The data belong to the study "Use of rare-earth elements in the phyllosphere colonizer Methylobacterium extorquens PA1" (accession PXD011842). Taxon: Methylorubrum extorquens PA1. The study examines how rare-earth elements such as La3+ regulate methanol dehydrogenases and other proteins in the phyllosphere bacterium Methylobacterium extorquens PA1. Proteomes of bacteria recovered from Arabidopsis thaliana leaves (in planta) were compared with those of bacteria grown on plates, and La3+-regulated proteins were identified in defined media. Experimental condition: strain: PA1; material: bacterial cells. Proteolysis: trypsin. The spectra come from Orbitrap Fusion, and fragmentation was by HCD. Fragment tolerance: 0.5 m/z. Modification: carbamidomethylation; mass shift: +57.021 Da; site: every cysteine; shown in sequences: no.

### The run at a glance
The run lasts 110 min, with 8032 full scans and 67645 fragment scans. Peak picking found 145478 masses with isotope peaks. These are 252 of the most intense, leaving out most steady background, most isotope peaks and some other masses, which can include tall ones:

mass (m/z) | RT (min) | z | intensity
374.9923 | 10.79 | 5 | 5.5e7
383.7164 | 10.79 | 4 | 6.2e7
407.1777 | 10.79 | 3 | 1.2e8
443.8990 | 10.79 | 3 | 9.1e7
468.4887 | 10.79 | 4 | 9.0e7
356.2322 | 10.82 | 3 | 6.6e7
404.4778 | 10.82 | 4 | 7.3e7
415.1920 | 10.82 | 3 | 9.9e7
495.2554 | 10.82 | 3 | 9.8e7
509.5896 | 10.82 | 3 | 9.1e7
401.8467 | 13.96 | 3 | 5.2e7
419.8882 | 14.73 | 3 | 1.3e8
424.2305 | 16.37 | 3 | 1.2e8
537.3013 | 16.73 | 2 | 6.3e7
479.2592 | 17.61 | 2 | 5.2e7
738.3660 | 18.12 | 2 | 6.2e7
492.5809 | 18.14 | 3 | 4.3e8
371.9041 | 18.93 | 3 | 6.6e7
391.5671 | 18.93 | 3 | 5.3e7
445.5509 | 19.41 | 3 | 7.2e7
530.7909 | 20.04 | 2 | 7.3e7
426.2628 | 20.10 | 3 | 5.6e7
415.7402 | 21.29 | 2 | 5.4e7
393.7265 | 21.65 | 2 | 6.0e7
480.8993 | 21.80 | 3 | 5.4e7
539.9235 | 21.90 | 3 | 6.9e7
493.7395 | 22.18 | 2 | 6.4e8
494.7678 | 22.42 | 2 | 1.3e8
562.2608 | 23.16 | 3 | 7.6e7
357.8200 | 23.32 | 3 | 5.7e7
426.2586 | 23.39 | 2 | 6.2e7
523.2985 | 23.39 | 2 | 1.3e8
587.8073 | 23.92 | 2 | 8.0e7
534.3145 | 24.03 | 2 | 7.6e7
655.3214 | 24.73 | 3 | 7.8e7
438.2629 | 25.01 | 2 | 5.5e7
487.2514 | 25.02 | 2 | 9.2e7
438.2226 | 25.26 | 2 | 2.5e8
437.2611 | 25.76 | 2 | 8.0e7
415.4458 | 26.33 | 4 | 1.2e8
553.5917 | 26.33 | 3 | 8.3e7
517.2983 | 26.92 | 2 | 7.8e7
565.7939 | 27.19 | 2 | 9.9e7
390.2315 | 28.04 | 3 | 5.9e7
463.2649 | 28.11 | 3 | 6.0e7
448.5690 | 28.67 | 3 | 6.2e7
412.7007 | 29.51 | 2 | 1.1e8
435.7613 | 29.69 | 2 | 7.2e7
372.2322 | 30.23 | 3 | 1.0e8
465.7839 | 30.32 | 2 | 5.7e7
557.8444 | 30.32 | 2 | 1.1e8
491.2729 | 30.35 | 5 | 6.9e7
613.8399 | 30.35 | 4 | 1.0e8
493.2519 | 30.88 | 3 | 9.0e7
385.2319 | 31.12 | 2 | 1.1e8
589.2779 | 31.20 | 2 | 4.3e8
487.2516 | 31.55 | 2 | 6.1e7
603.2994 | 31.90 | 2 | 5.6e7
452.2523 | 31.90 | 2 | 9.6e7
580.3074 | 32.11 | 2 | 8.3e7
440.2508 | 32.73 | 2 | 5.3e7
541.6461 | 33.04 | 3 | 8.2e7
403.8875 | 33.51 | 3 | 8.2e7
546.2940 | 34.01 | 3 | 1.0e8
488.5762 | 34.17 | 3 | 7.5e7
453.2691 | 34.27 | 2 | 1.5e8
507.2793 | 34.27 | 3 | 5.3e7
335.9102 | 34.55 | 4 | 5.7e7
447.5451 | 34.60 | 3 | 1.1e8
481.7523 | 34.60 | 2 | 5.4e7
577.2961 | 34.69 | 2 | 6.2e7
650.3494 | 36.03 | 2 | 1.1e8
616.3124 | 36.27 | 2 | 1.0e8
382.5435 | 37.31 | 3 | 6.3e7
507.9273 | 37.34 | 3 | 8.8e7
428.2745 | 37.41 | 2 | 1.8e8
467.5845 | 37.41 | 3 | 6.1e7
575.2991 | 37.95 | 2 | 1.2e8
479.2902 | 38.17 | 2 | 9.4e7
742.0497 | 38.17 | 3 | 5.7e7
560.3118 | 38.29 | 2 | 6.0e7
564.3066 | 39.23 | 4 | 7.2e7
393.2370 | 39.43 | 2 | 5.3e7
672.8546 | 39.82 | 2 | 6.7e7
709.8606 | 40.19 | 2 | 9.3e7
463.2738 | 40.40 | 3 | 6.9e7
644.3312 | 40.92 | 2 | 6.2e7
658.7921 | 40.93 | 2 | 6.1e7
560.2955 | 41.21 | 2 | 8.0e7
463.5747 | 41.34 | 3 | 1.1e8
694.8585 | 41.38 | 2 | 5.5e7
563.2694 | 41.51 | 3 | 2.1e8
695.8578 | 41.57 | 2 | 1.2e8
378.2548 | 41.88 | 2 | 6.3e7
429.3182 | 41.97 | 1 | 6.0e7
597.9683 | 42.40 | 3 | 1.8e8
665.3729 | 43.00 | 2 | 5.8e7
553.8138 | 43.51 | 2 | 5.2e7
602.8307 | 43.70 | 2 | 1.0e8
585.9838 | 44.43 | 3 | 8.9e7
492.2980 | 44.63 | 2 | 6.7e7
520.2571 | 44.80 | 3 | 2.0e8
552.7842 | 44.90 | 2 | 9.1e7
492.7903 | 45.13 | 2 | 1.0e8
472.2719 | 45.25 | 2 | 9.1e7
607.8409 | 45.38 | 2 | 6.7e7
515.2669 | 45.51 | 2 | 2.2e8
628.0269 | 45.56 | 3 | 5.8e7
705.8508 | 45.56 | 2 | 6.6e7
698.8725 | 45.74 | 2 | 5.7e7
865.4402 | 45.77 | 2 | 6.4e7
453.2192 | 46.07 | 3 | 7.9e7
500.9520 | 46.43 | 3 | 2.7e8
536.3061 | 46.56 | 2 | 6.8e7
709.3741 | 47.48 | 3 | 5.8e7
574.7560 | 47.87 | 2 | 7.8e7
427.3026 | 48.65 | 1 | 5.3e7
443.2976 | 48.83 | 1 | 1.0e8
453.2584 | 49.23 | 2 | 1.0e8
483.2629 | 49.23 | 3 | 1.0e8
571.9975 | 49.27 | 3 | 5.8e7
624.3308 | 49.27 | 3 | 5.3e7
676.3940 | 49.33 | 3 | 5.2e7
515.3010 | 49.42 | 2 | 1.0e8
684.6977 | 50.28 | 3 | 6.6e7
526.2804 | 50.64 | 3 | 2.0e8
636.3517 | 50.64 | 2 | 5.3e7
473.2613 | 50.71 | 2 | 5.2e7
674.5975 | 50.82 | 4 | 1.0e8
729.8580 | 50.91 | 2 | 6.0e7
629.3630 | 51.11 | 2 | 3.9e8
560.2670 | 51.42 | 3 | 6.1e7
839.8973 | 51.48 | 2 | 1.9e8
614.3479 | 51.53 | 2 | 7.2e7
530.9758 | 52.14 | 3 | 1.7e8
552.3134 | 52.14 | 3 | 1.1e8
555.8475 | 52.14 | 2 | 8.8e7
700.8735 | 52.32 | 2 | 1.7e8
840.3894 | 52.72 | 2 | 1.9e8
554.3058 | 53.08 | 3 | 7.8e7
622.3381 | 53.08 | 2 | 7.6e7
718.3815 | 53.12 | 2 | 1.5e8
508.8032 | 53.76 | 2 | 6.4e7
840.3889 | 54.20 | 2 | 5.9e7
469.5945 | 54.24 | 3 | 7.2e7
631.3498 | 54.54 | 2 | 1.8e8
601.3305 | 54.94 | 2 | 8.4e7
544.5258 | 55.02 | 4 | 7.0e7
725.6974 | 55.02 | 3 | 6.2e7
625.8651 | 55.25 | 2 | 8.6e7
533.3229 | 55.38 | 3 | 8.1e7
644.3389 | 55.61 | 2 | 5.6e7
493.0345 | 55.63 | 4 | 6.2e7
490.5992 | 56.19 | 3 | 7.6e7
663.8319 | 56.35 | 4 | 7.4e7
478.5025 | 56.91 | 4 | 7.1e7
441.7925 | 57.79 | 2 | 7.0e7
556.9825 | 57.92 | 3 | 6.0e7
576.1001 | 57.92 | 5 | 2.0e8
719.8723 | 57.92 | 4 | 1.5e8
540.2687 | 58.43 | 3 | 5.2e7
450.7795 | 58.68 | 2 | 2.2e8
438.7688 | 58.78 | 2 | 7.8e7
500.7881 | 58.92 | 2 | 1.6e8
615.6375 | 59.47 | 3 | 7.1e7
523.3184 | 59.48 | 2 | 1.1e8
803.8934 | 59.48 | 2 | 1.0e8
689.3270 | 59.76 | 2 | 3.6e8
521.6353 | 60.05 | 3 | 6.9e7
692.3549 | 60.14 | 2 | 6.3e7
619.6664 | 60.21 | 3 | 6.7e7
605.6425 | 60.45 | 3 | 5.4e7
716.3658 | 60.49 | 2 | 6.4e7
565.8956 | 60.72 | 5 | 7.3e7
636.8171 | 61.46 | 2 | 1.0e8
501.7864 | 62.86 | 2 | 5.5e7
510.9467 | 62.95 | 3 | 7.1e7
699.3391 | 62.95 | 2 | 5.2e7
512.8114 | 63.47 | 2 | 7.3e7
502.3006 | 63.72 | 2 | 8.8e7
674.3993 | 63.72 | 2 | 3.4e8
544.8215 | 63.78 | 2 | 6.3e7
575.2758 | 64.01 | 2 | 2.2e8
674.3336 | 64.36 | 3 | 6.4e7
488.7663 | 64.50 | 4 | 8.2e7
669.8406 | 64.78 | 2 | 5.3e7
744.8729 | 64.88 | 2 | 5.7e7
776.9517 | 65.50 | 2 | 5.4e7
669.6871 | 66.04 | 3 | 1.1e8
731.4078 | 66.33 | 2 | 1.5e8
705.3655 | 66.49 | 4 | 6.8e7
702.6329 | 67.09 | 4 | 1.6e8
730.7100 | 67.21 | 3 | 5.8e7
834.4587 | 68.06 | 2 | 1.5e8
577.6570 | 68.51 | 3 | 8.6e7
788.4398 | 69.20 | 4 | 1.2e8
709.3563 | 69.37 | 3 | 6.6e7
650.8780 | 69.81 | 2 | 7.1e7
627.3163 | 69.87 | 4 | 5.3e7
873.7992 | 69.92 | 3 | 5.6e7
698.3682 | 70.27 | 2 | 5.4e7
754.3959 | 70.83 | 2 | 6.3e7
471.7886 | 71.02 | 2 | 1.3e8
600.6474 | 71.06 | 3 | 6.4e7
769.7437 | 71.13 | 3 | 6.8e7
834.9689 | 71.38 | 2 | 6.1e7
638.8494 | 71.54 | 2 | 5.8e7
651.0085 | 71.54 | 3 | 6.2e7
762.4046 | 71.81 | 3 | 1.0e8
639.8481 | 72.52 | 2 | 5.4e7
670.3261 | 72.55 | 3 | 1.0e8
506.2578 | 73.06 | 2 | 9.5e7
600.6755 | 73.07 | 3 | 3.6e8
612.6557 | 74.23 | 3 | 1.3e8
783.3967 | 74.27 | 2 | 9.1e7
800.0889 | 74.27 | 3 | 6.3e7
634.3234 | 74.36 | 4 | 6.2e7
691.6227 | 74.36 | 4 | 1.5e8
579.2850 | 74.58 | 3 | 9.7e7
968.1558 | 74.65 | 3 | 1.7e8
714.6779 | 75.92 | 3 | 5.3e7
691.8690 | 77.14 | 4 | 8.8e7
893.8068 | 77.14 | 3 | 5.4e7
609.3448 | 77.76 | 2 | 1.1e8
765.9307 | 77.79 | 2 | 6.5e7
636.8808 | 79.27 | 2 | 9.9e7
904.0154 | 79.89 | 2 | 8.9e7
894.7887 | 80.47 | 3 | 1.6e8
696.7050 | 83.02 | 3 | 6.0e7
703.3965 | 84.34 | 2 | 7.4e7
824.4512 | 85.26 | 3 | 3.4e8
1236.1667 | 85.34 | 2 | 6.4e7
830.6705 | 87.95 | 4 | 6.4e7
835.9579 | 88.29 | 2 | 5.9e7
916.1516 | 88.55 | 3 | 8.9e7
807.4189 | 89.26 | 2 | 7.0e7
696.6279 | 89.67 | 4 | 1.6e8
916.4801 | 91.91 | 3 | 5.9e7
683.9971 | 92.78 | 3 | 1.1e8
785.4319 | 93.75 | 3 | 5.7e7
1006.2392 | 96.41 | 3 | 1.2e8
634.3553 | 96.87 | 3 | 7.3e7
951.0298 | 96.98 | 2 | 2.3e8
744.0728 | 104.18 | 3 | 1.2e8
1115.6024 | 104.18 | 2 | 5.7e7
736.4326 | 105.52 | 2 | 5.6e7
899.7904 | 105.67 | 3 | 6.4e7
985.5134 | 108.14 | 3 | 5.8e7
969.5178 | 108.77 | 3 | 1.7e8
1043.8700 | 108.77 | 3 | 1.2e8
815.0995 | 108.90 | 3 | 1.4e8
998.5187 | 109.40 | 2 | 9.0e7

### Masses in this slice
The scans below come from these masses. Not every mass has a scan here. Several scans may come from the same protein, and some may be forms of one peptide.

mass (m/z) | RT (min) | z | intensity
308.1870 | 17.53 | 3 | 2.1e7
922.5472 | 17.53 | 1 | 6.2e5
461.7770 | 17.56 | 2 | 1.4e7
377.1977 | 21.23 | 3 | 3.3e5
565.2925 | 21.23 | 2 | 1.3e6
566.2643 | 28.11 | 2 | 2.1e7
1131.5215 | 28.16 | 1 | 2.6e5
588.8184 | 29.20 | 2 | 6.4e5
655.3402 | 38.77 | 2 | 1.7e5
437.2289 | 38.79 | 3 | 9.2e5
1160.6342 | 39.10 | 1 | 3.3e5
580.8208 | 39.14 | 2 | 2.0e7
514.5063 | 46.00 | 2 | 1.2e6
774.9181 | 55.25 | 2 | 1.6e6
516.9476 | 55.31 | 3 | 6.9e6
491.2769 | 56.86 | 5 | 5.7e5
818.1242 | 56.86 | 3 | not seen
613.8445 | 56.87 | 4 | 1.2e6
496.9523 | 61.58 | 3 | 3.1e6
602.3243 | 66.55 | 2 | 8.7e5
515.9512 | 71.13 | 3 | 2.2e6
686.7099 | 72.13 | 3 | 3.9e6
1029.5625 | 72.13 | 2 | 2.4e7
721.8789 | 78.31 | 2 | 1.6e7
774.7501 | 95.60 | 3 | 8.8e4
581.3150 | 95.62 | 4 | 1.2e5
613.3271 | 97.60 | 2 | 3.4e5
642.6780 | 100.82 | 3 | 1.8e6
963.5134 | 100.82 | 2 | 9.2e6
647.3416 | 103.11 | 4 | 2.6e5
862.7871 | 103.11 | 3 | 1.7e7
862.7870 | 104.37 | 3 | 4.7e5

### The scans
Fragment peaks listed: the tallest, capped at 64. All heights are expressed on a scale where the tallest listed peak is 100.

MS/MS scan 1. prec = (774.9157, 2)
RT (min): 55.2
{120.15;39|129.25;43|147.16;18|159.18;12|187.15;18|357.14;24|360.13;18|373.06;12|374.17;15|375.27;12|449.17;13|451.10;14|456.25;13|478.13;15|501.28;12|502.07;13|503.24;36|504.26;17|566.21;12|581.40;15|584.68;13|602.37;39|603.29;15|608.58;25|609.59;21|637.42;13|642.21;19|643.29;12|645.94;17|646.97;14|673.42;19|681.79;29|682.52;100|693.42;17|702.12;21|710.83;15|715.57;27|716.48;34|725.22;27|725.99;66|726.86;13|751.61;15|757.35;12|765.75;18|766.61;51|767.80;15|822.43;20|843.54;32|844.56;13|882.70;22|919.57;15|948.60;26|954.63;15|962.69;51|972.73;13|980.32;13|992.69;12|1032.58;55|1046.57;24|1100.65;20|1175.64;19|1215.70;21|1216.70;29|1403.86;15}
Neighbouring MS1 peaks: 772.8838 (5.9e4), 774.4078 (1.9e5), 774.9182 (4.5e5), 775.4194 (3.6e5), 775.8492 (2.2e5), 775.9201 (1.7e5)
Interpretation: VSFDEQKLVENIK
Probability correct: 0.99
Protein: Large ribosomal subunit protein uL1 (rplA, A9W8M1, Methylorubrum extorquens)
Marked peaks:
m/z 120.15: imm F
m/z 129.25: y1-H2O
m/z 147.16: y1
m/z 159.18: a2
m/z 187.15: b2
m/z 374.17: y3
m/z 449.17: b4
m/z 503.24: y4
m/z 602.37: y5
m/z 603.29: y5 13C
m/z 608.58: y10++
m/z 681.79: y11++
m/z 702.12: b12++
m/z 715.57: y6
m/z 716.48: y12-H2O++
m/z 843.54: y7
m/z 844.56: y7 13C
m/z 1046.57: b9
m/z 1100.65: y9
m/z 1175.64: b10
m/z 1215.70: y10

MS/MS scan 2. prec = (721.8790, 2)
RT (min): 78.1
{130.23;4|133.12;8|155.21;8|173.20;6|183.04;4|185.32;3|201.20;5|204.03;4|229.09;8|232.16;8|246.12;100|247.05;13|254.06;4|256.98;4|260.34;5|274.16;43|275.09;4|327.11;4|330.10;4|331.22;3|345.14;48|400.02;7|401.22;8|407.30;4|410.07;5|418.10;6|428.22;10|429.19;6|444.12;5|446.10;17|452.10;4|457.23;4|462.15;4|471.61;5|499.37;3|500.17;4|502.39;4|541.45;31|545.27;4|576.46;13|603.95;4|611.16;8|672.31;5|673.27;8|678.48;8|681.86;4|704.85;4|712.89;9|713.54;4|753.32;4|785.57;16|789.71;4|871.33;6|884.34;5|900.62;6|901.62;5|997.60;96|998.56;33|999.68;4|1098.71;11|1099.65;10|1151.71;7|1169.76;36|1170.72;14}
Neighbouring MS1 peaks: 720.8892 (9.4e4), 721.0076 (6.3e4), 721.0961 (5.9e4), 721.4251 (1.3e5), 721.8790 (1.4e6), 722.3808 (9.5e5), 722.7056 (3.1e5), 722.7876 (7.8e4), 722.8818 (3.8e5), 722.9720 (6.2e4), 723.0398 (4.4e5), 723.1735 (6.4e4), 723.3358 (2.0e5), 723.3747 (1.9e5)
Interpretation: CIATPDLMPLVGR
Probability correct: 0.99
Protein: Large ribosomal subunit protein uL1 (rplA, A9W8M1, Methylorubrum extorquens)
Marked peaks:
m/z 133.12: a1
m/z 232.16: y2
m/z 246.12: a2
m/z 274.16: b2
m/z 327.11: b3-H2O
m/z 345.14: b3
m/z 428.22: b4-H2O
m/z 446.10: b4
m/z 499.37: y9++
m/z 541.45: y5
m/z 576.46: y11-H2O++
m/z 672.31: y6
m/z 712.89: parent-H2O++
m/z 753.32: b7-H2O
m/z 785.57: y7
m/z 884.34: b8-H2O
m/z 900.62: y8
m/z 997.60: y9
m/z 998.56: y9 13C
m/z 1098.71: y10
m/z 1151.71: y11-H2O
m/z 1169.76: y11
m/z 1170.72: y11 13C

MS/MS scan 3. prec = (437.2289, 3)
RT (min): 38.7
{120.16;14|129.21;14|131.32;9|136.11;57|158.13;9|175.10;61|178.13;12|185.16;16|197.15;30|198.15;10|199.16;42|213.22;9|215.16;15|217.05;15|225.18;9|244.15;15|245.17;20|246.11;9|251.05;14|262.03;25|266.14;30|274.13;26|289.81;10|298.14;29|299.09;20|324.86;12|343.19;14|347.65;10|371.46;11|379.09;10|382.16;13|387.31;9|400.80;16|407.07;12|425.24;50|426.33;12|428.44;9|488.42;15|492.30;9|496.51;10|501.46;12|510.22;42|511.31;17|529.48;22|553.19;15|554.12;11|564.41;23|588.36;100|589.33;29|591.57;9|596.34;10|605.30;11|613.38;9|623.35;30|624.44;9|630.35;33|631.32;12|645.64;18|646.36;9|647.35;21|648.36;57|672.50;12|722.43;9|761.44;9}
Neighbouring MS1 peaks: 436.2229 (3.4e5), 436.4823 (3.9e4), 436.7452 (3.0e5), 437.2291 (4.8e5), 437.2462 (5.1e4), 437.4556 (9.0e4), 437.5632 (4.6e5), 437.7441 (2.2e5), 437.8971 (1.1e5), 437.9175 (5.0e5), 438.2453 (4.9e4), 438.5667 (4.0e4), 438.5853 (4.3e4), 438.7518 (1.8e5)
Interpretation: MIHQLVYYSR
Probability correct: 0.99
Protein: BLUF domain-containing protein (KEC54_00355, A0AAX3WHP2, Methylorubrum extorquens)
Marked peaks:
m/z 136.11: imm Y
m/z 158.13: y1-NH3
m/z 175.10: y1
m/z 244.15: y2-H2O
m/z 245.17: b2
m/z 382.16: b3
m/z 400.80: y6++
m/z 425.24: y3
m/z 426.33: y3 13C
m/z 510.22: b4
m/z 511.31: b4 13C
m/z 588.36: y4
m/z 589.33: y4 13C
m/z 605.30: b5-H2O
m/z 623.35: b5
m/z 624.44: b5 13C
m/z 722.43: b6

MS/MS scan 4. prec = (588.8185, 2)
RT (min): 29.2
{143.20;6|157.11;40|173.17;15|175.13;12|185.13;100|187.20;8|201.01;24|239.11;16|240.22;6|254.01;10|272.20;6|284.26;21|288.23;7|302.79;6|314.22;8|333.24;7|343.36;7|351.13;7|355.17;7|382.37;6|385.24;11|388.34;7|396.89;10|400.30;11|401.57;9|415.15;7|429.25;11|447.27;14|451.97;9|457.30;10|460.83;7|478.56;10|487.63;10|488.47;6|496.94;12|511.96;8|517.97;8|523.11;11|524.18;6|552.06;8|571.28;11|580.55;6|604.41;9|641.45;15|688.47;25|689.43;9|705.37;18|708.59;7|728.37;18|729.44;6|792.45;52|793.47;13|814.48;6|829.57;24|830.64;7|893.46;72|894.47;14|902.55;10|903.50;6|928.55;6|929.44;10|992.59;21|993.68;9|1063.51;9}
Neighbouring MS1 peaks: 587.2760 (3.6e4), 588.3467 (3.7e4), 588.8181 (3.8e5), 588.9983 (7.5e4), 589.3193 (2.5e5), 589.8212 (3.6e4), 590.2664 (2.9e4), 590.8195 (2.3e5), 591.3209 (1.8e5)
Interpretation: IAVTSTM(ox)GPGVK
Probability correct: 0.99
Protein: Large ribosomal subunit protein uL1 (rplA, A9W8M1, Methylorubrum extorquens)
Marked peaks:
m/z 157.11: a2
m/z 185.13: b2
m/z 284.26: b3
m/z 302.79: y6++
m/z 382.37: y4-H2O
m/z 385.24: b4
m/z 396.89: y8++
m/z 400.30: y4
m/z 447.27: y9++
m/z 457.30: y5
m/z 496.94: y10++
m/z 604.41: y6
m/z 705.37: y7
m/z 792.45: y8
m/z 793.47: y8 13C
m/z 893.46: y9
m/z 894.47: y9 13C
m/z 992.59: y10
m/z 993.68: y10 13C
m/z 1063.51: y11

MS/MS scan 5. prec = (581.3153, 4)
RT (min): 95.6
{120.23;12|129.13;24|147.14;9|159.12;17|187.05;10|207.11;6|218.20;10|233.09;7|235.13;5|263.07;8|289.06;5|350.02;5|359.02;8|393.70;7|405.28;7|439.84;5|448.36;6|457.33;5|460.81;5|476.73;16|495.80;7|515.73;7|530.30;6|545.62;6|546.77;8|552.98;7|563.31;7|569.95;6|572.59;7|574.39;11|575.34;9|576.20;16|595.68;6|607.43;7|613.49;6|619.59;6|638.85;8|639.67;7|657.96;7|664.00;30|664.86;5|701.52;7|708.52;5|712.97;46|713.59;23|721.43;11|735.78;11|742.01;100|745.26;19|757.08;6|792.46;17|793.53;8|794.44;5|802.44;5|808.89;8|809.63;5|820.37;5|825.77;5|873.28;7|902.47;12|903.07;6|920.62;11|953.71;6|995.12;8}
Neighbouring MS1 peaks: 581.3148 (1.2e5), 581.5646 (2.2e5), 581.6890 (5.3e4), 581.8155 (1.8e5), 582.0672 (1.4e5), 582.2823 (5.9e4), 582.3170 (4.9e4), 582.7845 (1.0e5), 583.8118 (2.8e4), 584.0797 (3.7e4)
Interpretation: VSFDEQKLVENIKAFADAVAK
Probability correct: 0.99
Protein: Large ribosomal subunit protein uL1 (rplA, A9W8M1, Methylorubrum extorquens)
Marked peaks:
m/z 120.23: imm F
m/z 129.13: y1-H2O
m/z 147.14: y1
m/z 159.12: a2 or y3++
m/z 187.05: b2
m/z 218.20: y2
m/z 460.81: y9++
m/z 574.39: y6
m/z 638.85: y12++
m/z 664.00: y18+++
m/z 712.97: y19+++
m/z 721.43: y7
m/z 742.01: y20+++
m/z 745.26: y14++
m/z 792.46: y8
m/z 793.53: y8 13C
m/z 873.28: y16++
m/z 902.47: y9-H2O or b16-NH3++
m/z 920.62: y9

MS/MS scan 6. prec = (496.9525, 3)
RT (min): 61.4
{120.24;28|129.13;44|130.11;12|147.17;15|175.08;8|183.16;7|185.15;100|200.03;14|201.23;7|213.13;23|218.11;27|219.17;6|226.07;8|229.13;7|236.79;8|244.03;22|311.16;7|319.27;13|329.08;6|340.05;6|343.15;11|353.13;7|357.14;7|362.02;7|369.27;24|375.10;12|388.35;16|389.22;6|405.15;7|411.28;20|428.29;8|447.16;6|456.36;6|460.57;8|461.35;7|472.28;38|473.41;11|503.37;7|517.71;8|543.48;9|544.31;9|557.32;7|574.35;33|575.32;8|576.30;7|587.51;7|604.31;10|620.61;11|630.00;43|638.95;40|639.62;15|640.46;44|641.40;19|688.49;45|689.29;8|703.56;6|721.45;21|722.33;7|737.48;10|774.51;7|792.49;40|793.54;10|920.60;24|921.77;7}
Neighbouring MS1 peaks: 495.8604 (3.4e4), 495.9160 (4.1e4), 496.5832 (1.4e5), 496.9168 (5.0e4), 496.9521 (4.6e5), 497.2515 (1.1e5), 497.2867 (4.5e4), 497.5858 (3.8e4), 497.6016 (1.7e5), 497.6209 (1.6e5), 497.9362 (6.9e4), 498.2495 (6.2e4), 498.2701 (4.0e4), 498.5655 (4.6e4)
Compared with scan 5, the neutral mass is about 833.40 Da lighter. Shared peaks include scan 5's y1, y2, y6, y7, y8, y9 and y12++.
Interpretation: LVENIKAFADAVAK
Probability correct: 0.99
Protein: Large ribosomal subunit protein uL1 (rplA, A9W8M1, Methylorubrum extorquens)
Marked peaks:
m/z 120.24: imm F
m/z 129.13: y1-H2O
m/z 147.17: y1
m/z 185.15: a2
m/z 213.13: b2
m/z 218.11: y2
m/z 388.35: y4
m/z 428.29: a4
m/z 456.36: b4
m/z 503.37: y5
m/z 557.32: y6-NH3
m/z 574.35: y6
m/z 575.32: y6 13C
m/z 630.00: y12-H2O++
m/z 638.95: y12++
m/z 688.49: y13++
m/z 721.45: y7
m/z 722.33: y7 13C
m/z 774.51: y8-H2O
m/z 792.49: y8
m/z 793.54: y8 13C
m/z 920.60: y9
m/z 921.77: y9 13C

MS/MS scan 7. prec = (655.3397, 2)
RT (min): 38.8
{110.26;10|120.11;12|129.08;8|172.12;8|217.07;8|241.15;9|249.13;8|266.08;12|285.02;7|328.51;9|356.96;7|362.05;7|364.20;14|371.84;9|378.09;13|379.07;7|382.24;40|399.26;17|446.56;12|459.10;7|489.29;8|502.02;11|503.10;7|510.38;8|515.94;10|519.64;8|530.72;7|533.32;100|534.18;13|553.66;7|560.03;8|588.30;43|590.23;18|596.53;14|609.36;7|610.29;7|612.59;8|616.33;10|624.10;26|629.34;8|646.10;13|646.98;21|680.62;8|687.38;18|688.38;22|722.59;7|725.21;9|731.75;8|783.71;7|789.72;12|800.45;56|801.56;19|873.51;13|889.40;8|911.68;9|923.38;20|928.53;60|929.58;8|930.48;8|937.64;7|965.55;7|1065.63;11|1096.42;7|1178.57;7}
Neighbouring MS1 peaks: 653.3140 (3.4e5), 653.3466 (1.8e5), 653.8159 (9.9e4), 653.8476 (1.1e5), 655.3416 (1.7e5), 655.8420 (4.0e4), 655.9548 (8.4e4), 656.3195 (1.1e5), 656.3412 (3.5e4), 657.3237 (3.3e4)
Same neutral mass as scan 3, in a different charge state and at about the same time. Recurring here: scan 3's b3, b4, b6 and y4.
Interpretation: MIHQLVYYSR
Probability correct: 0.99
Protein: BLUF domain-containing protein (KEC54_00355, A0AAX3WHP2, Methylorubrum extorquens)
Marked peaks:
m/z 217.07: a2
m/z 364.20: b3-H2O
m/z 382.24: b3
m/z 510.38: b4
m/z 533.32: y8++
m/z 588.30: y4
m/z 687.38: y5
m/z 722.59: b6
m/z 800.45: y6
m/z 801.56: y6 13C
m/z 928.53: y7
m/z 929.58: y7 13C
m/z 1065.63: y8
m/z 1178.57: y9

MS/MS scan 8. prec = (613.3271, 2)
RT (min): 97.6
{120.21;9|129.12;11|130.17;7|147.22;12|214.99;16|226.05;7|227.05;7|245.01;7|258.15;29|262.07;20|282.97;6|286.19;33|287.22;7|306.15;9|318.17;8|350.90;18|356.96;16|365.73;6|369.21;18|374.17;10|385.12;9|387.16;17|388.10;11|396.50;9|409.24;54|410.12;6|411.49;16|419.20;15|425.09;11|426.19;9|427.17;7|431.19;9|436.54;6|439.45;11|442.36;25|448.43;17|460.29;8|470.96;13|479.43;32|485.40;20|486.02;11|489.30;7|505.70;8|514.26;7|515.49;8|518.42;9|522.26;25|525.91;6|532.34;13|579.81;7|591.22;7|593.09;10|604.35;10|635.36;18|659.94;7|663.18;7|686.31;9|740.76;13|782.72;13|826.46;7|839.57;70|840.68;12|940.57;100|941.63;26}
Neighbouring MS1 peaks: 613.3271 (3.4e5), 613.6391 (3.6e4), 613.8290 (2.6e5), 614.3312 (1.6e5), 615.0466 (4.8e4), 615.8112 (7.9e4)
Interpretation: DGITGFLIFDK
Probability correct: 0.99
Protein: BLUF domain-containing protein (KEC54_00355, A0AAX3WHP2, Methylorubrum extorquens)
Marked peaks:
m/z 120.21: imm F
m/z 129.12: y1-H2O
m/z 147.22: y1
m/z 245.01: y2-NH3
m/z 258.15: a3
m/z 262.07: y2
m/z 286.19: b3
m/z 318.17: y5++
m/z 369.21: b4-H2O
m/z 387.16: b4
m/z 409.24: y3
m/z 410.12: y3 13C
m/z 470.96: y8++
m/z 522.26: y4
m/z 591.22: b6
m/z 604.35: parent-H2O++
m/z 635.36: y5
m/z 686.31: b7-H2O
m/z 782.72: y6
m/z 839.57: y7
m/z 840.68: y7 13C
m/z 940.57: y8
m/z 941.63: y8 13C

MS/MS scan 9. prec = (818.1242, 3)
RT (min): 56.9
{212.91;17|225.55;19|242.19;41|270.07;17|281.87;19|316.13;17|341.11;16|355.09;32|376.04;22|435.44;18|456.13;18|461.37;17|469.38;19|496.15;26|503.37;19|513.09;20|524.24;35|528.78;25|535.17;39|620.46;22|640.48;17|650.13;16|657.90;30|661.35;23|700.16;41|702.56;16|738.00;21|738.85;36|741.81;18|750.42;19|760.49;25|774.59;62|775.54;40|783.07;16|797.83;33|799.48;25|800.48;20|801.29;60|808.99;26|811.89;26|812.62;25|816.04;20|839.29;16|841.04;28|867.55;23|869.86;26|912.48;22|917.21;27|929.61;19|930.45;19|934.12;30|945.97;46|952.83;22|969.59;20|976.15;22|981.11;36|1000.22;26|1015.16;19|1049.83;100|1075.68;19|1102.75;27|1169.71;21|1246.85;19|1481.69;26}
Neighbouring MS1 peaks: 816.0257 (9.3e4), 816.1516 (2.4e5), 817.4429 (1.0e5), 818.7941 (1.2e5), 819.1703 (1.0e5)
Interpretation: AGIIHAGVGKVSFDEQKLVENIK
Probability correct: 0.99
Protein: Large ribosomal subunit protein uL1 (rplA, A9W8M1, Methylorubrum extorquens)
Marked peaks:
m/z 242.19: b3 or y2-H2O
m/z 355.09: b4
m/z 503.37: y4
m/z 620.46: b7
m/z 700.16: y19+++
m/z 738.00: y20+++
m/z 741.81: b15++
m/z 774.59: y13++
m/z 839.29: y14++
m/z 867.55: y15++
m/z 869.86: b17++
m/z 917.21: y16++ or b18-H2O++
m/z 945.97: y17++
m/z 981.11: y18++
m/z 1049.83: y19++
m/z 1481.69: b15

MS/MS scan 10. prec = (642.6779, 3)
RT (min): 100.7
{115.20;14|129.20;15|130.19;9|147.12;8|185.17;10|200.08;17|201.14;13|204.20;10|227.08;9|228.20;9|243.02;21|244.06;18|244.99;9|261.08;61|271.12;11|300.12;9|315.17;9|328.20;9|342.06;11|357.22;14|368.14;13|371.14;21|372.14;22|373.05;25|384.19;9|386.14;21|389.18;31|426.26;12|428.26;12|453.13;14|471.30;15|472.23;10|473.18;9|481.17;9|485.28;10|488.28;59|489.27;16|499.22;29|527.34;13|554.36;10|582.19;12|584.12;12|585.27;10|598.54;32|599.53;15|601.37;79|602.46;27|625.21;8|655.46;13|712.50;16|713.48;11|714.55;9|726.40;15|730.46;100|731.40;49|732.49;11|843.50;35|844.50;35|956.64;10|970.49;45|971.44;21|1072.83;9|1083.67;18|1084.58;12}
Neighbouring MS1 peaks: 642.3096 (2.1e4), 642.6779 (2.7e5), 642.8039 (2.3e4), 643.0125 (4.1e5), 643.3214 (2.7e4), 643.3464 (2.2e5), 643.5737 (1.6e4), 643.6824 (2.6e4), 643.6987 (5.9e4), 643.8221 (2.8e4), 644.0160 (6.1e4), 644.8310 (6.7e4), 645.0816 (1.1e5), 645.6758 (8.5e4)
Interpretation: AAGADIVGAEDLLEIVQGGK
Probability correct: 0.99
Protein: Large ribosomal subunit protein uL1 (rplA, A9W8M1, Methylorubrum extorquens)
Marked peaks:
m/z 147.12: y1
m/z 200.08: b3
m/z 204.20: y2
m/z 261.08: y3
m/z 271.12: b4
m/z 368.14: b5-H2O
m/z 386.14: b5
m/z 389.18: y4
m/z 428.26: b10++
m/z 471.30: y5-NH3 or a6
m/z 488.28: y5
m/z 489.27: y5 13C
m/z 499.22: b6
m/z 601.37: y6
m/z 602.46: y6 13C
m/z 726.40: b9
m/z 730.46: y7
m/z 731.40: y7 13C
m/z 843.50: y8
m/z 956.64: y9
m/z 970.49: b11
m/z 971.44: b11 13C
m/z 1083.67: b12
m/z 1084.58: b12 13C

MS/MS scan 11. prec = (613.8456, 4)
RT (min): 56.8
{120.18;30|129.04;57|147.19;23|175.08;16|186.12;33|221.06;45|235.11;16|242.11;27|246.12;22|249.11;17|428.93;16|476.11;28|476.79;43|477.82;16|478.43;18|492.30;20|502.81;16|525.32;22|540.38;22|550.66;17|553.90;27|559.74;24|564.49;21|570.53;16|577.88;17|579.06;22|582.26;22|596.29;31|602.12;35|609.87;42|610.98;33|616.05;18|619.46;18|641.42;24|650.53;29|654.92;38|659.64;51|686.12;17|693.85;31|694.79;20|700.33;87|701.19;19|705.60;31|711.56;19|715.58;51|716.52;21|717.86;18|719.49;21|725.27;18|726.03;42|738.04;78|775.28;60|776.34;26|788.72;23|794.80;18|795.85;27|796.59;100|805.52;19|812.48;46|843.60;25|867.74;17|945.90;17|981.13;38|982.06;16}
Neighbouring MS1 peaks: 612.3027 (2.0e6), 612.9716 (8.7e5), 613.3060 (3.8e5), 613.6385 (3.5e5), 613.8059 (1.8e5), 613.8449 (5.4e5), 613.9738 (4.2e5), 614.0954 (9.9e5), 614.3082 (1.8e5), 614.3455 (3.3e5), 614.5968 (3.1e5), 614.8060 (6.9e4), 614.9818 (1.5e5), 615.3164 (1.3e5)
Same neutral mass as scan 9, in a different charge state and at about the same time. Shared peaks include that scan's y15++, y17++, y18++, y19+++ and y20+++.
Interpretation: AGIIHAGVGKVSFDEQKLVENIK
Probability correct: 0.99
Protein: Large ribosomal subunit protein uL1 (rplA, A9W8M1, Methylorubrum extorquens)
Marked peaks:
m/z 120.18: imm F
m/z 129.04: b2
m/z 147.19: y1
m/z 242.11: b3
m/z 492.30: b5
m/z 559.74: y14+++
m/z 602.12: y5
m/z 619.46: b13++
m/z 693.85: b20+++
m/z 700.33: y19+++
m/z 715.58: y6
m/z 716.52: y6 13C
m/z 719.49: b8
m/z 725.27: y12++
m/z 738.04: y20+++
m/z 775.28: y13++
m/z 796.59: b16-H2O++
m/z 805.52: b16++
m/z 843.60: y7
m/z 867.74: y15++
m/z 945.90: y17++
m/z 981.13: y18++

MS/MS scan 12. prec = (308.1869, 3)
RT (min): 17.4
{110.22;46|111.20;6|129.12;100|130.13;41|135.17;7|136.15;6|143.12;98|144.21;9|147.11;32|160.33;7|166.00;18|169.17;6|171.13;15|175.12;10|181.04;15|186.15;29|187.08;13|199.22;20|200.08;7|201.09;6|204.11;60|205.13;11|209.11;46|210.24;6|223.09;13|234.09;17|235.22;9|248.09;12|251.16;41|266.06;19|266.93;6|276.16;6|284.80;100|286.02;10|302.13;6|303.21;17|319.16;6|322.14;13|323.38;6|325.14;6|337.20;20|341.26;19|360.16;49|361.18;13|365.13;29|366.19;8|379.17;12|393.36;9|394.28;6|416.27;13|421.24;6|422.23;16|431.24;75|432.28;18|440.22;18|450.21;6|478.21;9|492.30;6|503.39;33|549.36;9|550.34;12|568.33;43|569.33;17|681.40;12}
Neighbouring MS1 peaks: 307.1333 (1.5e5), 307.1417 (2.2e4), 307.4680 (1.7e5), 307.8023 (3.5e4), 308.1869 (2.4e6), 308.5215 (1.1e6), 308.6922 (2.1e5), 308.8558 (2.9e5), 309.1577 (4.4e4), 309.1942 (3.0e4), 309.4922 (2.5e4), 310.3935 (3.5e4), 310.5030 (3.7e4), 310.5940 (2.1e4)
Interpretation: AGIIHAGVGK
Probability correct: 0.99
Protein: Large ribosomal subunit protein uL1 (rplA, A9W8M1, Methylorubrum extorquens)
Marked peaks:
m/z 110.22: imm H
m/z 129.12: b2 or y1-H2O
m/z 147.11: y1
m/z 186.15: y2-H2O
m/z 204.11: y2
m/z 284.80: y6++
m/z 303.21: y3
m/z 337.20: b4-H2O
m/z 341.26: y7++
m/z 360.16: y4 or b8++
m/z 431.24: y5
m/z 432.28: y5 13C
m/z 492.30: b5
m/z 568.33: y6
m/z 569.33: y6 13C
m/z 681.40: y7

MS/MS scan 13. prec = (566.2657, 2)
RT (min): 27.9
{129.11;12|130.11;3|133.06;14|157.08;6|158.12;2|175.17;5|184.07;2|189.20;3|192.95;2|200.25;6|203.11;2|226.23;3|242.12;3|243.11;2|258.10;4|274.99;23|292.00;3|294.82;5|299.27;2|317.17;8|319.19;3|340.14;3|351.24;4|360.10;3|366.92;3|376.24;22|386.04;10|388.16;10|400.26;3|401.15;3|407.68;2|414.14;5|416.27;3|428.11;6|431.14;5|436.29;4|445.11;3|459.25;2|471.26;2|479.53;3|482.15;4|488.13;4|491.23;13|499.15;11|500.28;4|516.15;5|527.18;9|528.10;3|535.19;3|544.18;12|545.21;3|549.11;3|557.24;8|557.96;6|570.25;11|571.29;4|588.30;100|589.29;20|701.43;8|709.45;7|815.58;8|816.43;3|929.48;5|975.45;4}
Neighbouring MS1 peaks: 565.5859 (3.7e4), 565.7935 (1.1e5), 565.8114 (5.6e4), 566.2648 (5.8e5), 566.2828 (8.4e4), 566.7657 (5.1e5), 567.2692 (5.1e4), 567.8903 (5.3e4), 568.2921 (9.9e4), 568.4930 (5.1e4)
Interpretation: GVCNLPN(deam)GSGR
Probability correct: 0.98
Protein: Large ribosomal subunit protein uL1 (rplA, A9W8M1, Methylorubrum extorquens)
Marked peaks:
m/z 129.11: a2
m/z 175.17: y1
m/z 299.27: b3-H2O
m/z 317.17: b3
m/z 319.19: y3
m/z 351.24: y7++
m/z 376.24: y4
m/z 414.14: b4-NH3
m/z 431.14: b4
m/z 491.23: y5
m/z 527.18: b5-NH3
m/z 528.10: b5-NH3 13C
m/z 544.18: b5
m/z 545.21: b5 13C
m/z 557.24: parent-H2O++
m/z 570.25: y6-H2O
m/z 588.30: y6
m/z 589.29: y6 13C
m/z 701.43: y7
m/z 815.58: y8
m/z 816.43: y8 13C
m/z 929.48: a10
m/z 975.45: y9

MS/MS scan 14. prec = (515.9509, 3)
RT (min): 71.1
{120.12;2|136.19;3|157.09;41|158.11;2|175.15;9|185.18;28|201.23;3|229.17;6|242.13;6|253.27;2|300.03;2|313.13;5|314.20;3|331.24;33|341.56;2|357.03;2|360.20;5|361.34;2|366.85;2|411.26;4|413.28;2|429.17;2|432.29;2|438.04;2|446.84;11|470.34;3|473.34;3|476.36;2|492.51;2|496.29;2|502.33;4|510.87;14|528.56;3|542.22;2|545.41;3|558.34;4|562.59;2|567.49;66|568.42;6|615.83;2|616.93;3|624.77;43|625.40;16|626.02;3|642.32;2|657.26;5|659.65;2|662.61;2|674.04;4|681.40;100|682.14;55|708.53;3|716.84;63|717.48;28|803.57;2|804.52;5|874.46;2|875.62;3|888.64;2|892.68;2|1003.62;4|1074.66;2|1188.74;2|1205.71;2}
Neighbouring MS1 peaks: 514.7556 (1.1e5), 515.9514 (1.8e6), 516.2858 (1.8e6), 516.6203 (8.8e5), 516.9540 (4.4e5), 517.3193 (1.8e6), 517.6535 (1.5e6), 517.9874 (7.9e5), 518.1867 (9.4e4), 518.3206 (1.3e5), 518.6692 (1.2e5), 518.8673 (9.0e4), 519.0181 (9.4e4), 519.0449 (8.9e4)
Interpretation: LALDLQAFEVDRR
Probability correct: 0.99
Protein: BLUF domain-containing protein (KEC54_00355, A0AAX3WHP2, Methylorubrum extorquens)
Marked peaks:
m/z 120.12: imm F
m/z 157.09: a2 or y1-H2O
m/z 175.15: y1
m/z 185.18: b2
m/z 331.24: y2
m/z 413.28: b4
m/z 429.17: y3-NH3
m/z 446.84: y7++
m/z 510.87: y8++
m/z 545.41: y4
m/z 567.49: y9++
m/z 624.77: y10++
m/z 657.26: y5-NH3
m/z 681.40: y11++
m/z 716.84: y12++
m/z 892.68: y7

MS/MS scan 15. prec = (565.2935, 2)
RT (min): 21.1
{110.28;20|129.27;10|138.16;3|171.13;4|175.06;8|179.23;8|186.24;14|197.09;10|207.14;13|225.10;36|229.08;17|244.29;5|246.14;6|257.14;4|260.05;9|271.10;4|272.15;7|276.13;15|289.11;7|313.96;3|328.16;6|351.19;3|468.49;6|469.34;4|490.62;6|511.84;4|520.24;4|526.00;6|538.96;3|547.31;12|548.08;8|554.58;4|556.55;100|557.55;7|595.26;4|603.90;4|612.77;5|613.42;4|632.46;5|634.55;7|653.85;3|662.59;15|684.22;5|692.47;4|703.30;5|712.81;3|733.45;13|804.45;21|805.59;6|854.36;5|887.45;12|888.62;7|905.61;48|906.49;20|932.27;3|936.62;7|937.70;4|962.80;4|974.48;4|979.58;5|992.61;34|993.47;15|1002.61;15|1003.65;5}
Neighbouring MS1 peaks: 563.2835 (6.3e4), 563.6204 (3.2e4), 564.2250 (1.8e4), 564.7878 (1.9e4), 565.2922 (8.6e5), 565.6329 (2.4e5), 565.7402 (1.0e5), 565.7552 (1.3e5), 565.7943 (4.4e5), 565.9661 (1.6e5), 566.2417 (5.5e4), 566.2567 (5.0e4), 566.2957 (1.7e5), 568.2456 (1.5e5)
Interpretation: HSTATIMNVR
Probability correct: 0.98
Protein: BLUF domain-containing protein (KEC54_00355, A0AAX3WHP2, Methylorubrum extorquens)
Marked peaks:
m/z 175.06: y1
m/z 197.09: a2
m/z 207.14: b2-H2O
m/z 225.10: b2
m/z 257.14: y2-NH3
m/z 556.55: parent-H2O++
m/z 632.46: y5
m/z 733.45: y6
m/z 804.45: y7
m/z 805.59: y7 13C
m/z 887.45: y8-H2O
m/z 888.62: y8-H2O 13C
m/z 905.61: y8
m/z 906.49: y8 13C
m/z 974.48: y9-H2O
m/z 992.61: y9
m/z 993.47: y9 13C

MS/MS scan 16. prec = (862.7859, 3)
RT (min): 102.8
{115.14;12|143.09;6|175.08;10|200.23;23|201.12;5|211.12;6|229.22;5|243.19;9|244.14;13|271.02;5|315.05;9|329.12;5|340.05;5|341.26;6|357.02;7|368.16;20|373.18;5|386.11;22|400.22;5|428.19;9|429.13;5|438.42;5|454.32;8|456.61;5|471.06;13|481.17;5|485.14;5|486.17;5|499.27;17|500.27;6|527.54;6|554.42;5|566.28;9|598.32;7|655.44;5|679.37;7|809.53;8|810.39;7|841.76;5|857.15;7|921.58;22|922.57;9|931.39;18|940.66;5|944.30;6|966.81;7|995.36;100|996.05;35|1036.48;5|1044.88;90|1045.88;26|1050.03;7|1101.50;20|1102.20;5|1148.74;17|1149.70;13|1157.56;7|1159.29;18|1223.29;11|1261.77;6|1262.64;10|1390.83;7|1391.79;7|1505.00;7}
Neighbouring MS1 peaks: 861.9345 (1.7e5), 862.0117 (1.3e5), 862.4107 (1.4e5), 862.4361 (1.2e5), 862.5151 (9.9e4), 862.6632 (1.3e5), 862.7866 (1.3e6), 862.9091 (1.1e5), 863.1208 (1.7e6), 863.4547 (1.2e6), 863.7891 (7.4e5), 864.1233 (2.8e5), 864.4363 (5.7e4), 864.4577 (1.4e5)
Relative to scan 10, this peptide measures about 660.32 Da heavier. The peaks in common include that scan's b3, b4, b5, b6 and b10++. Shifted by that mass: scan 10's y3 to 921.58 (y8 here), y5 to 1148.74 (y10 here), y6 to 1261.77 (y11 here), y7 to 1390.83 (y12 here).
Interpretation: AAGADIVGAEDLLEIVQGGKIEFDR
Probability correct: 0.99
Protein: Large ribosomal subunit protein uL1 (rplA, A9W8M1, Methylorubrum extorquens)
Marked peaks:
m/z 115.14: a2
m/z 143.09: b2
m/z 175.08: y1
m/z 200.23: b3
m/z 243.19: a4
m/z 271.02: b4
m/z 368.16: b5-H2O
m/z 386.11: b5
m/z 428.19: b10++
m/z 481.17: b6-H2O
m/z 499.27: b6
m/z 500.27: b6 13C
m/z 566.28: y4
m/z 598.32: b7
m/z 655.44: b8
m/z 679.37: y5
m/z 921.58: y8
m/z 922.57: y8 13C
m/z 931.39: y16++
m/z 966.81: y17++
m/z 995.36: y18++
m/z 1044.88: y19++
m/z 1101.50: y20++
m/z 1148.74: y10
m/z 1149.70: y10 13C
m/z 1261.77: y11
m/z 1390.83: y12
m/z 1391.79: y12 13C

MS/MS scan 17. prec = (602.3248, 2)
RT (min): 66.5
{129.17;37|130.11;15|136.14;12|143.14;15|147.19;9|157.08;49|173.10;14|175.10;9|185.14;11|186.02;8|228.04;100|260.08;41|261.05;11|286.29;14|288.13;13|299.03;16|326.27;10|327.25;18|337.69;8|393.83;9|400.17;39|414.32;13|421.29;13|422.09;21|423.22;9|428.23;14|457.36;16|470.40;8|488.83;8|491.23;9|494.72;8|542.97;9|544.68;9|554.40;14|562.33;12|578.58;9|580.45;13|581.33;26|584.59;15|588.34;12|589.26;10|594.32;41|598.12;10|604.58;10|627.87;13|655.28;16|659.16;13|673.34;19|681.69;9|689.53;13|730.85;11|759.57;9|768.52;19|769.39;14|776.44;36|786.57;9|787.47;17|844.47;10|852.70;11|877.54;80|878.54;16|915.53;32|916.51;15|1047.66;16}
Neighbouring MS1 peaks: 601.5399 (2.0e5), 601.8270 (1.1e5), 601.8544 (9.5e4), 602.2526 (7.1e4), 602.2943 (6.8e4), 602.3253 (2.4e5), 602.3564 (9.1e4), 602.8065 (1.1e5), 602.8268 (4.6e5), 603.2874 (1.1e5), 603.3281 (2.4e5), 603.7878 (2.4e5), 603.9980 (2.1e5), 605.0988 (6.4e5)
Interpretation: (carb)-IAVTSTMGPGVK
Probability correct: 0.90
Protein: Large ribosomal subunit protein uL1 (rplA, A9W8M1, Methylorubrum extorquens)
Marked peaks:
m/z 129.17: a1
m/z 147.19: y1
m/z 157.08: b1
m/z 228.04: b2
m/z 327.25: b3
m/z 400.17: y4
m/z 428.23: b4
m/z 457.36: y5
m/z 488.83: y10++
m/z 588.34: y6
m/z 689.53: y7
m/z 776.44: y8
m/z 877.54: y9
m/z 878.54: y9 13C
m/z 1047.66: y11

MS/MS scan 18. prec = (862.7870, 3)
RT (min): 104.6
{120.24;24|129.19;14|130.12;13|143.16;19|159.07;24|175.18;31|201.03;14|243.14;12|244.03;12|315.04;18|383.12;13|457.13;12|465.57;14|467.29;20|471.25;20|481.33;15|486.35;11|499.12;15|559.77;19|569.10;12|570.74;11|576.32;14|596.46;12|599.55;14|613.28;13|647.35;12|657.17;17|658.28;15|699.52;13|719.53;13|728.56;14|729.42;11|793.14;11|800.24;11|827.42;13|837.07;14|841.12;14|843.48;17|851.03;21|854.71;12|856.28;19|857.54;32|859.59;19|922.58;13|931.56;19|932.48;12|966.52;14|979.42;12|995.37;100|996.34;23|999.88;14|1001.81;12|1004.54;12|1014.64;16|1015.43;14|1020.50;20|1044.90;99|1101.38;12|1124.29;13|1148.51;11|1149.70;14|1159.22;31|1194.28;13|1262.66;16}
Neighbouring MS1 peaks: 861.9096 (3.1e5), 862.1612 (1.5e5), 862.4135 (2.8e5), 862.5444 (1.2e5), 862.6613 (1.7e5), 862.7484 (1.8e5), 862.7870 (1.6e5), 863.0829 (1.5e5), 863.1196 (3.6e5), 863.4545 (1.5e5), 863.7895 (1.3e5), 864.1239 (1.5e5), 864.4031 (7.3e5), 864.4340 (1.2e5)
The same precursor as scan 16, but 2 min later. Shared peaks include scan 16's b2, b6, y1, y10, y17++, y18++, y19++ and y20++.
Interpretation: AAGADIVGAEDLLEIVQGGKIEFDR
Probability correct: 0.90
Protein: Large ribosomal subunit protein uL1 (rplA, A9W8M1, Methylorubrum extorquens)
Marked peaks:
m/z 120.24: imm F
m/z 143.16: b2
m/z 175.18: y1
m/z 481.33: b6-H2O
m/z 499.12: b6
m/z 966.52: y17++
m/z 995.37: y18++
m/z 1044.90: y19++
m/z 1101.38: y20++
m/z 1148.51: y10
m/z 1194.28: y22++

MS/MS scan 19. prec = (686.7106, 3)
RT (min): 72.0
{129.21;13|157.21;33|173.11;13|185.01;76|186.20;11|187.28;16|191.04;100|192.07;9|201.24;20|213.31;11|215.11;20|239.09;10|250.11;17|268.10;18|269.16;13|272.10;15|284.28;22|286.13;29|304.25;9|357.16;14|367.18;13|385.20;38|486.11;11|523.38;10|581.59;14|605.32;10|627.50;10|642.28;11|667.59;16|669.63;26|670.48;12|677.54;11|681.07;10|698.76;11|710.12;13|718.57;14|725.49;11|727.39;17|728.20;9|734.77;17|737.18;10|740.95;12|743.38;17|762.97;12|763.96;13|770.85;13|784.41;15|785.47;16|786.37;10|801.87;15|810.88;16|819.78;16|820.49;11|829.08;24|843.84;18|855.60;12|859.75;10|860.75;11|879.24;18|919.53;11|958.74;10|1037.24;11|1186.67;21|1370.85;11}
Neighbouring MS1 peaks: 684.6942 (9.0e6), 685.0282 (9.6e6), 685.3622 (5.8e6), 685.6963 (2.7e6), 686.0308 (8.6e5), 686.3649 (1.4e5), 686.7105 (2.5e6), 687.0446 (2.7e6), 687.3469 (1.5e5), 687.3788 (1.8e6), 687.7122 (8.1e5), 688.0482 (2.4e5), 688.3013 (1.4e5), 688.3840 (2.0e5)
Compared with scan 4, this peptide measures about 881.49 Da heavier. The peaks in common include scan 4's b2, b3 and b4.
Interpretation: IAVTSTMGPGVKVEPSTVLTA
Probability correct: 0.90
Protein: Large ribosomal subunit protein uL1 (rplA, A9W8M1, Methylorubrum extorquens)
Marked peaks:
m/z 157.21: a2
m/z 173.11: y2-H2O
m/z 185.01: b2
m/z 191.04: y2
m/z 284.28: b3
m/z 286.13: y3-H2O
m/z 304.25: y3
m/z 357.16: a4
m/z 367.18: b4-H2O
m/z 385.20: b4
m/z 725.49: b15-H2O++
m/z 743.38: y15++ or b8-H2O
m/z 1370.85: b14

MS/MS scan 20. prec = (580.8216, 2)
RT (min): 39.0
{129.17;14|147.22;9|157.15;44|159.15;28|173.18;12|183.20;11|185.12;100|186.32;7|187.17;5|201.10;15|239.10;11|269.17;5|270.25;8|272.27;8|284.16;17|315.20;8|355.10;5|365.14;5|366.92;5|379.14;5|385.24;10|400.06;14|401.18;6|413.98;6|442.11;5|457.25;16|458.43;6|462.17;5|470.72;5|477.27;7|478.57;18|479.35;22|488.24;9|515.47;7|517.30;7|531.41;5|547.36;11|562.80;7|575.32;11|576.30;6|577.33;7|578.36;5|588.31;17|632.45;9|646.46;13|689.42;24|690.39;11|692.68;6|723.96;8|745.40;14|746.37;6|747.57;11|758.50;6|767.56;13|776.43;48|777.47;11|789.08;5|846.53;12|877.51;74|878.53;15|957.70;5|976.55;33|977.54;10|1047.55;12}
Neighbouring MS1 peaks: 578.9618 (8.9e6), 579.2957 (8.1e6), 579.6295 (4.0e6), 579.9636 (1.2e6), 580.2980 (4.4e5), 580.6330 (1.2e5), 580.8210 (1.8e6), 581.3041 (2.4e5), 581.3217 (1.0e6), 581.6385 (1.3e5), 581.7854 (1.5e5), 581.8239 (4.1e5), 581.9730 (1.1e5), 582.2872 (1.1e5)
Compared with scan 4, the neutral mass is about 15.99 Da lighter. Recurring here: scan 4's b2, b3, b4 and y5. Shifted by that mass: scan 4's y6 to 588.31, y7 to 689.42, y8 to 776.43, y9 to 877.51, y10 to 976.55.
Interpretation: IAVTSTMGPGVK
Probability correct: 0.99
Protein: Large ribosomal subunit protein uL1 (rplA, A9W8M1, Methylorubrum extorquens)
Marked peaks:
m/z 129.17: y1-H2O
m/z 147.22: y1
m/z 157.15: a2
m/z 185.12: b2
m/z 284.16: b3
m/z 385.24: b4
m/z 457.25: y5
m/z 458.43: y5 13C
m/z 588.31: y6
m/z 689.42: y7
m/z 690.39: y7 13C
m/z 758.50: y8-H2O
m/z 776.43: y8
m/z 777.47: y8 13C
m/z 877.51: y9
m/z 878.53: y9 13C
m/z 976.55: y10
m/z 977.54: y10 13C
m/z 1047.55: y11

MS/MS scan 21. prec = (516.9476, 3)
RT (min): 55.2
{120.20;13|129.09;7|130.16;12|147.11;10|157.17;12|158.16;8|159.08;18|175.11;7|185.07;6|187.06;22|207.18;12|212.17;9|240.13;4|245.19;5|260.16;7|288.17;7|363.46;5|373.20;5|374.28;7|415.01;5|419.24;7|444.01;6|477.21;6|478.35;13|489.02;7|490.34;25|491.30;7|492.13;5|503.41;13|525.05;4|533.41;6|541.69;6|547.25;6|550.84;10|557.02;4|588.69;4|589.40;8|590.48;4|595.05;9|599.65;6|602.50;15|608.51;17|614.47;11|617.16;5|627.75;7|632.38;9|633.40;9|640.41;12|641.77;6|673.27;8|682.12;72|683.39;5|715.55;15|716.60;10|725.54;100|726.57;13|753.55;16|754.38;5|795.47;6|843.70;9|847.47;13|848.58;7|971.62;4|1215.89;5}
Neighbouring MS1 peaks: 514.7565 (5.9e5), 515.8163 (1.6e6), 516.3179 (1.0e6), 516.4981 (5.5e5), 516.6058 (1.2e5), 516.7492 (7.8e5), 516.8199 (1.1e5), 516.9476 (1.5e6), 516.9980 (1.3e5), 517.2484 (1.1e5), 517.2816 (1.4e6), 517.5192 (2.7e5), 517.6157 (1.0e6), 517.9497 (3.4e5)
The same neutral mass as scan 1, in a different charge state and at about the same time. The peaks in common include scan 1's y3, y4, y5, y6, y7, y10, y10++ and y11++.
Interpretation: VSFDEQKLVENIK
Probability correct: 0.99
Protein: Large ribosomal subunit protein uL1 (rplA, A9W8M1, Methylorubrum extorquens)
Marked peaks:
m/z 120.20: imm F
m/z 130.16: y1-NH3
m/z 147.11: y1
m/z 159.08: a2
m/z 187.06: b2
m/z 260.16: y2
m/z 374.28: y3
m/z 503.41: y4
m/z 550.84: y9++
m/z 588.69: b10++
m/z 602.50: y5
m/z 608.51: y10++
m/z 682.12: y11++
m/z 715.55: y6
m/z 725.54: y12++
m/z 843.70: y7
m/z 971.62: y8
m/z 1215.89: y10

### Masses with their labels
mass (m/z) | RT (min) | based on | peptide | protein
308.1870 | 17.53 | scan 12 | AGIIHAGVGK | rplA
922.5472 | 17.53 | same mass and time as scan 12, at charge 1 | AGIIHAGVGK | rplA
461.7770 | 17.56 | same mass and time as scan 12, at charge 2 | AGIIHAGVGK | rplA
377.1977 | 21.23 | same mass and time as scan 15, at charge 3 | HSTATIMNVR | BLUF domain-containing protein (A0AAX3WHP2)
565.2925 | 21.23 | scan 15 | HSTATIMNVR | BLUF domain-containing protein (A0AAX3WHP2)
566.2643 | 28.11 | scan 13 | GVCNLPN(deam)GSGR | rplA
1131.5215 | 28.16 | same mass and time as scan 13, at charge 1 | GVCNLPN(deam)GSGR | rplA
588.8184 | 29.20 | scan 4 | IAVTSTM(ox)GPGVK | rplA
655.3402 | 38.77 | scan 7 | MIHQLVYYSR | BLUF domain-containing protein (A0AAX3WHP2)
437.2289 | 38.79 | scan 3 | MIHQLVYYSR | BLUF domain-containing protein (A0AAX3WHP2)
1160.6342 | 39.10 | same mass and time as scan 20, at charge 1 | IAVTSTMGPGVK | rplA
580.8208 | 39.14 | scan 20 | IAVTSTMGPGVK | rplA
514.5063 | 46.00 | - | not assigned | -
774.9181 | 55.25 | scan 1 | VSFDEQKLVENIK | rplA
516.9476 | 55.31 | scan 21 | VSFDEQKLVENIK | rplA
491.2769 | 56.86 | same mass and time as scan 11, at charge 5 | AGIIHAGVGKVSFDEQKLVENIK | rplA
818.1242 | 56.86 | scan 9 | AGIIHAGVGKVSFDEQKLVENIK | rplA
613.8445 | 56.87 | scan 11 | AGIIHAGVGKVSFDEQKLVENIK | rplA
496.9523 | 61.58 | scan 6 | LVENIKAFADAVAK | rplA
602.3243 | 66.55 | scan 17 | (carb)-IAVTSTMGPGVK | rplA
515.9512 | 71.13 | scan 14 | LALDLQAFEVDRR | BLUF domain-containing protein (A0AAX3WHP2)
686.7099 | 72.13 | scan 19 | IAVTSTMGPGVKVEPSTVLTA | rplA
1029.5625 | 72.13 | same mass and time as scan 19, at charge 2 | IAVTSTMGPGVKVEPSTVLTA | rplA
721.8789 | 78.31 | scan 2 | CIATPDLMPLVGR | rplA
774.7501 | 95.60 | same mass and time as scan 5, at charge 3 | VSFDEQKLVENIKAFADAVAK | rplA
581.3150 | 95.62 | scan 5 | VSFDEQKLVENIKAFADAVAK | rplA
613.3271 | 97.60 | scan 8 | DGITGFLIFDK | BLUF domain-containing protein (A0AAX3WHP2)
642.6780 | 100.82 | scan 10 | AAGADIVGAEDLLEIVQGGK | rplA
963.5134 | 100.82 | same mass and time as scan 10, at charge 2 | AAGADIVGAEDLLEIVQGGK | rplA
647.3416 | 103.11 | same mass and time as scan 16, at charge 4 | AAGADIVGAEDLLEIVQGGKIEFDR | rplA
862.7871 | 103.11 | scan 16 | AAGADIVGAEDLLEIVQGGKIEFDR | rplA
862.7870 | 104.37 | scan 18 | AAGADIVGAEDLLEIVQGGKIEFDR | rplA

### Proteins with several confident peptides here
- Scans 1, 2, 4, 5, 6, 9, 10, 11, 12, 13, 16, 17, 18, 19, 20 and 21: 11 peptides of Large ribosomal subunit protein uL1 (rplA, A9W8M1, Methylorubrum extorquens). These scans cover residues 61-71, 89-126, 168-198 and 212-232 of its 232 residues.
- Scans 3, 7, 8, 14 and 15: 4 peptides of BLUF domain-containing protein (KEC54_00355, A0AAX3WHP2, Methylorubrum extorquens). These scans cover residues 1-10, 38-48, 75-84 and 131-143 of its 150 residues.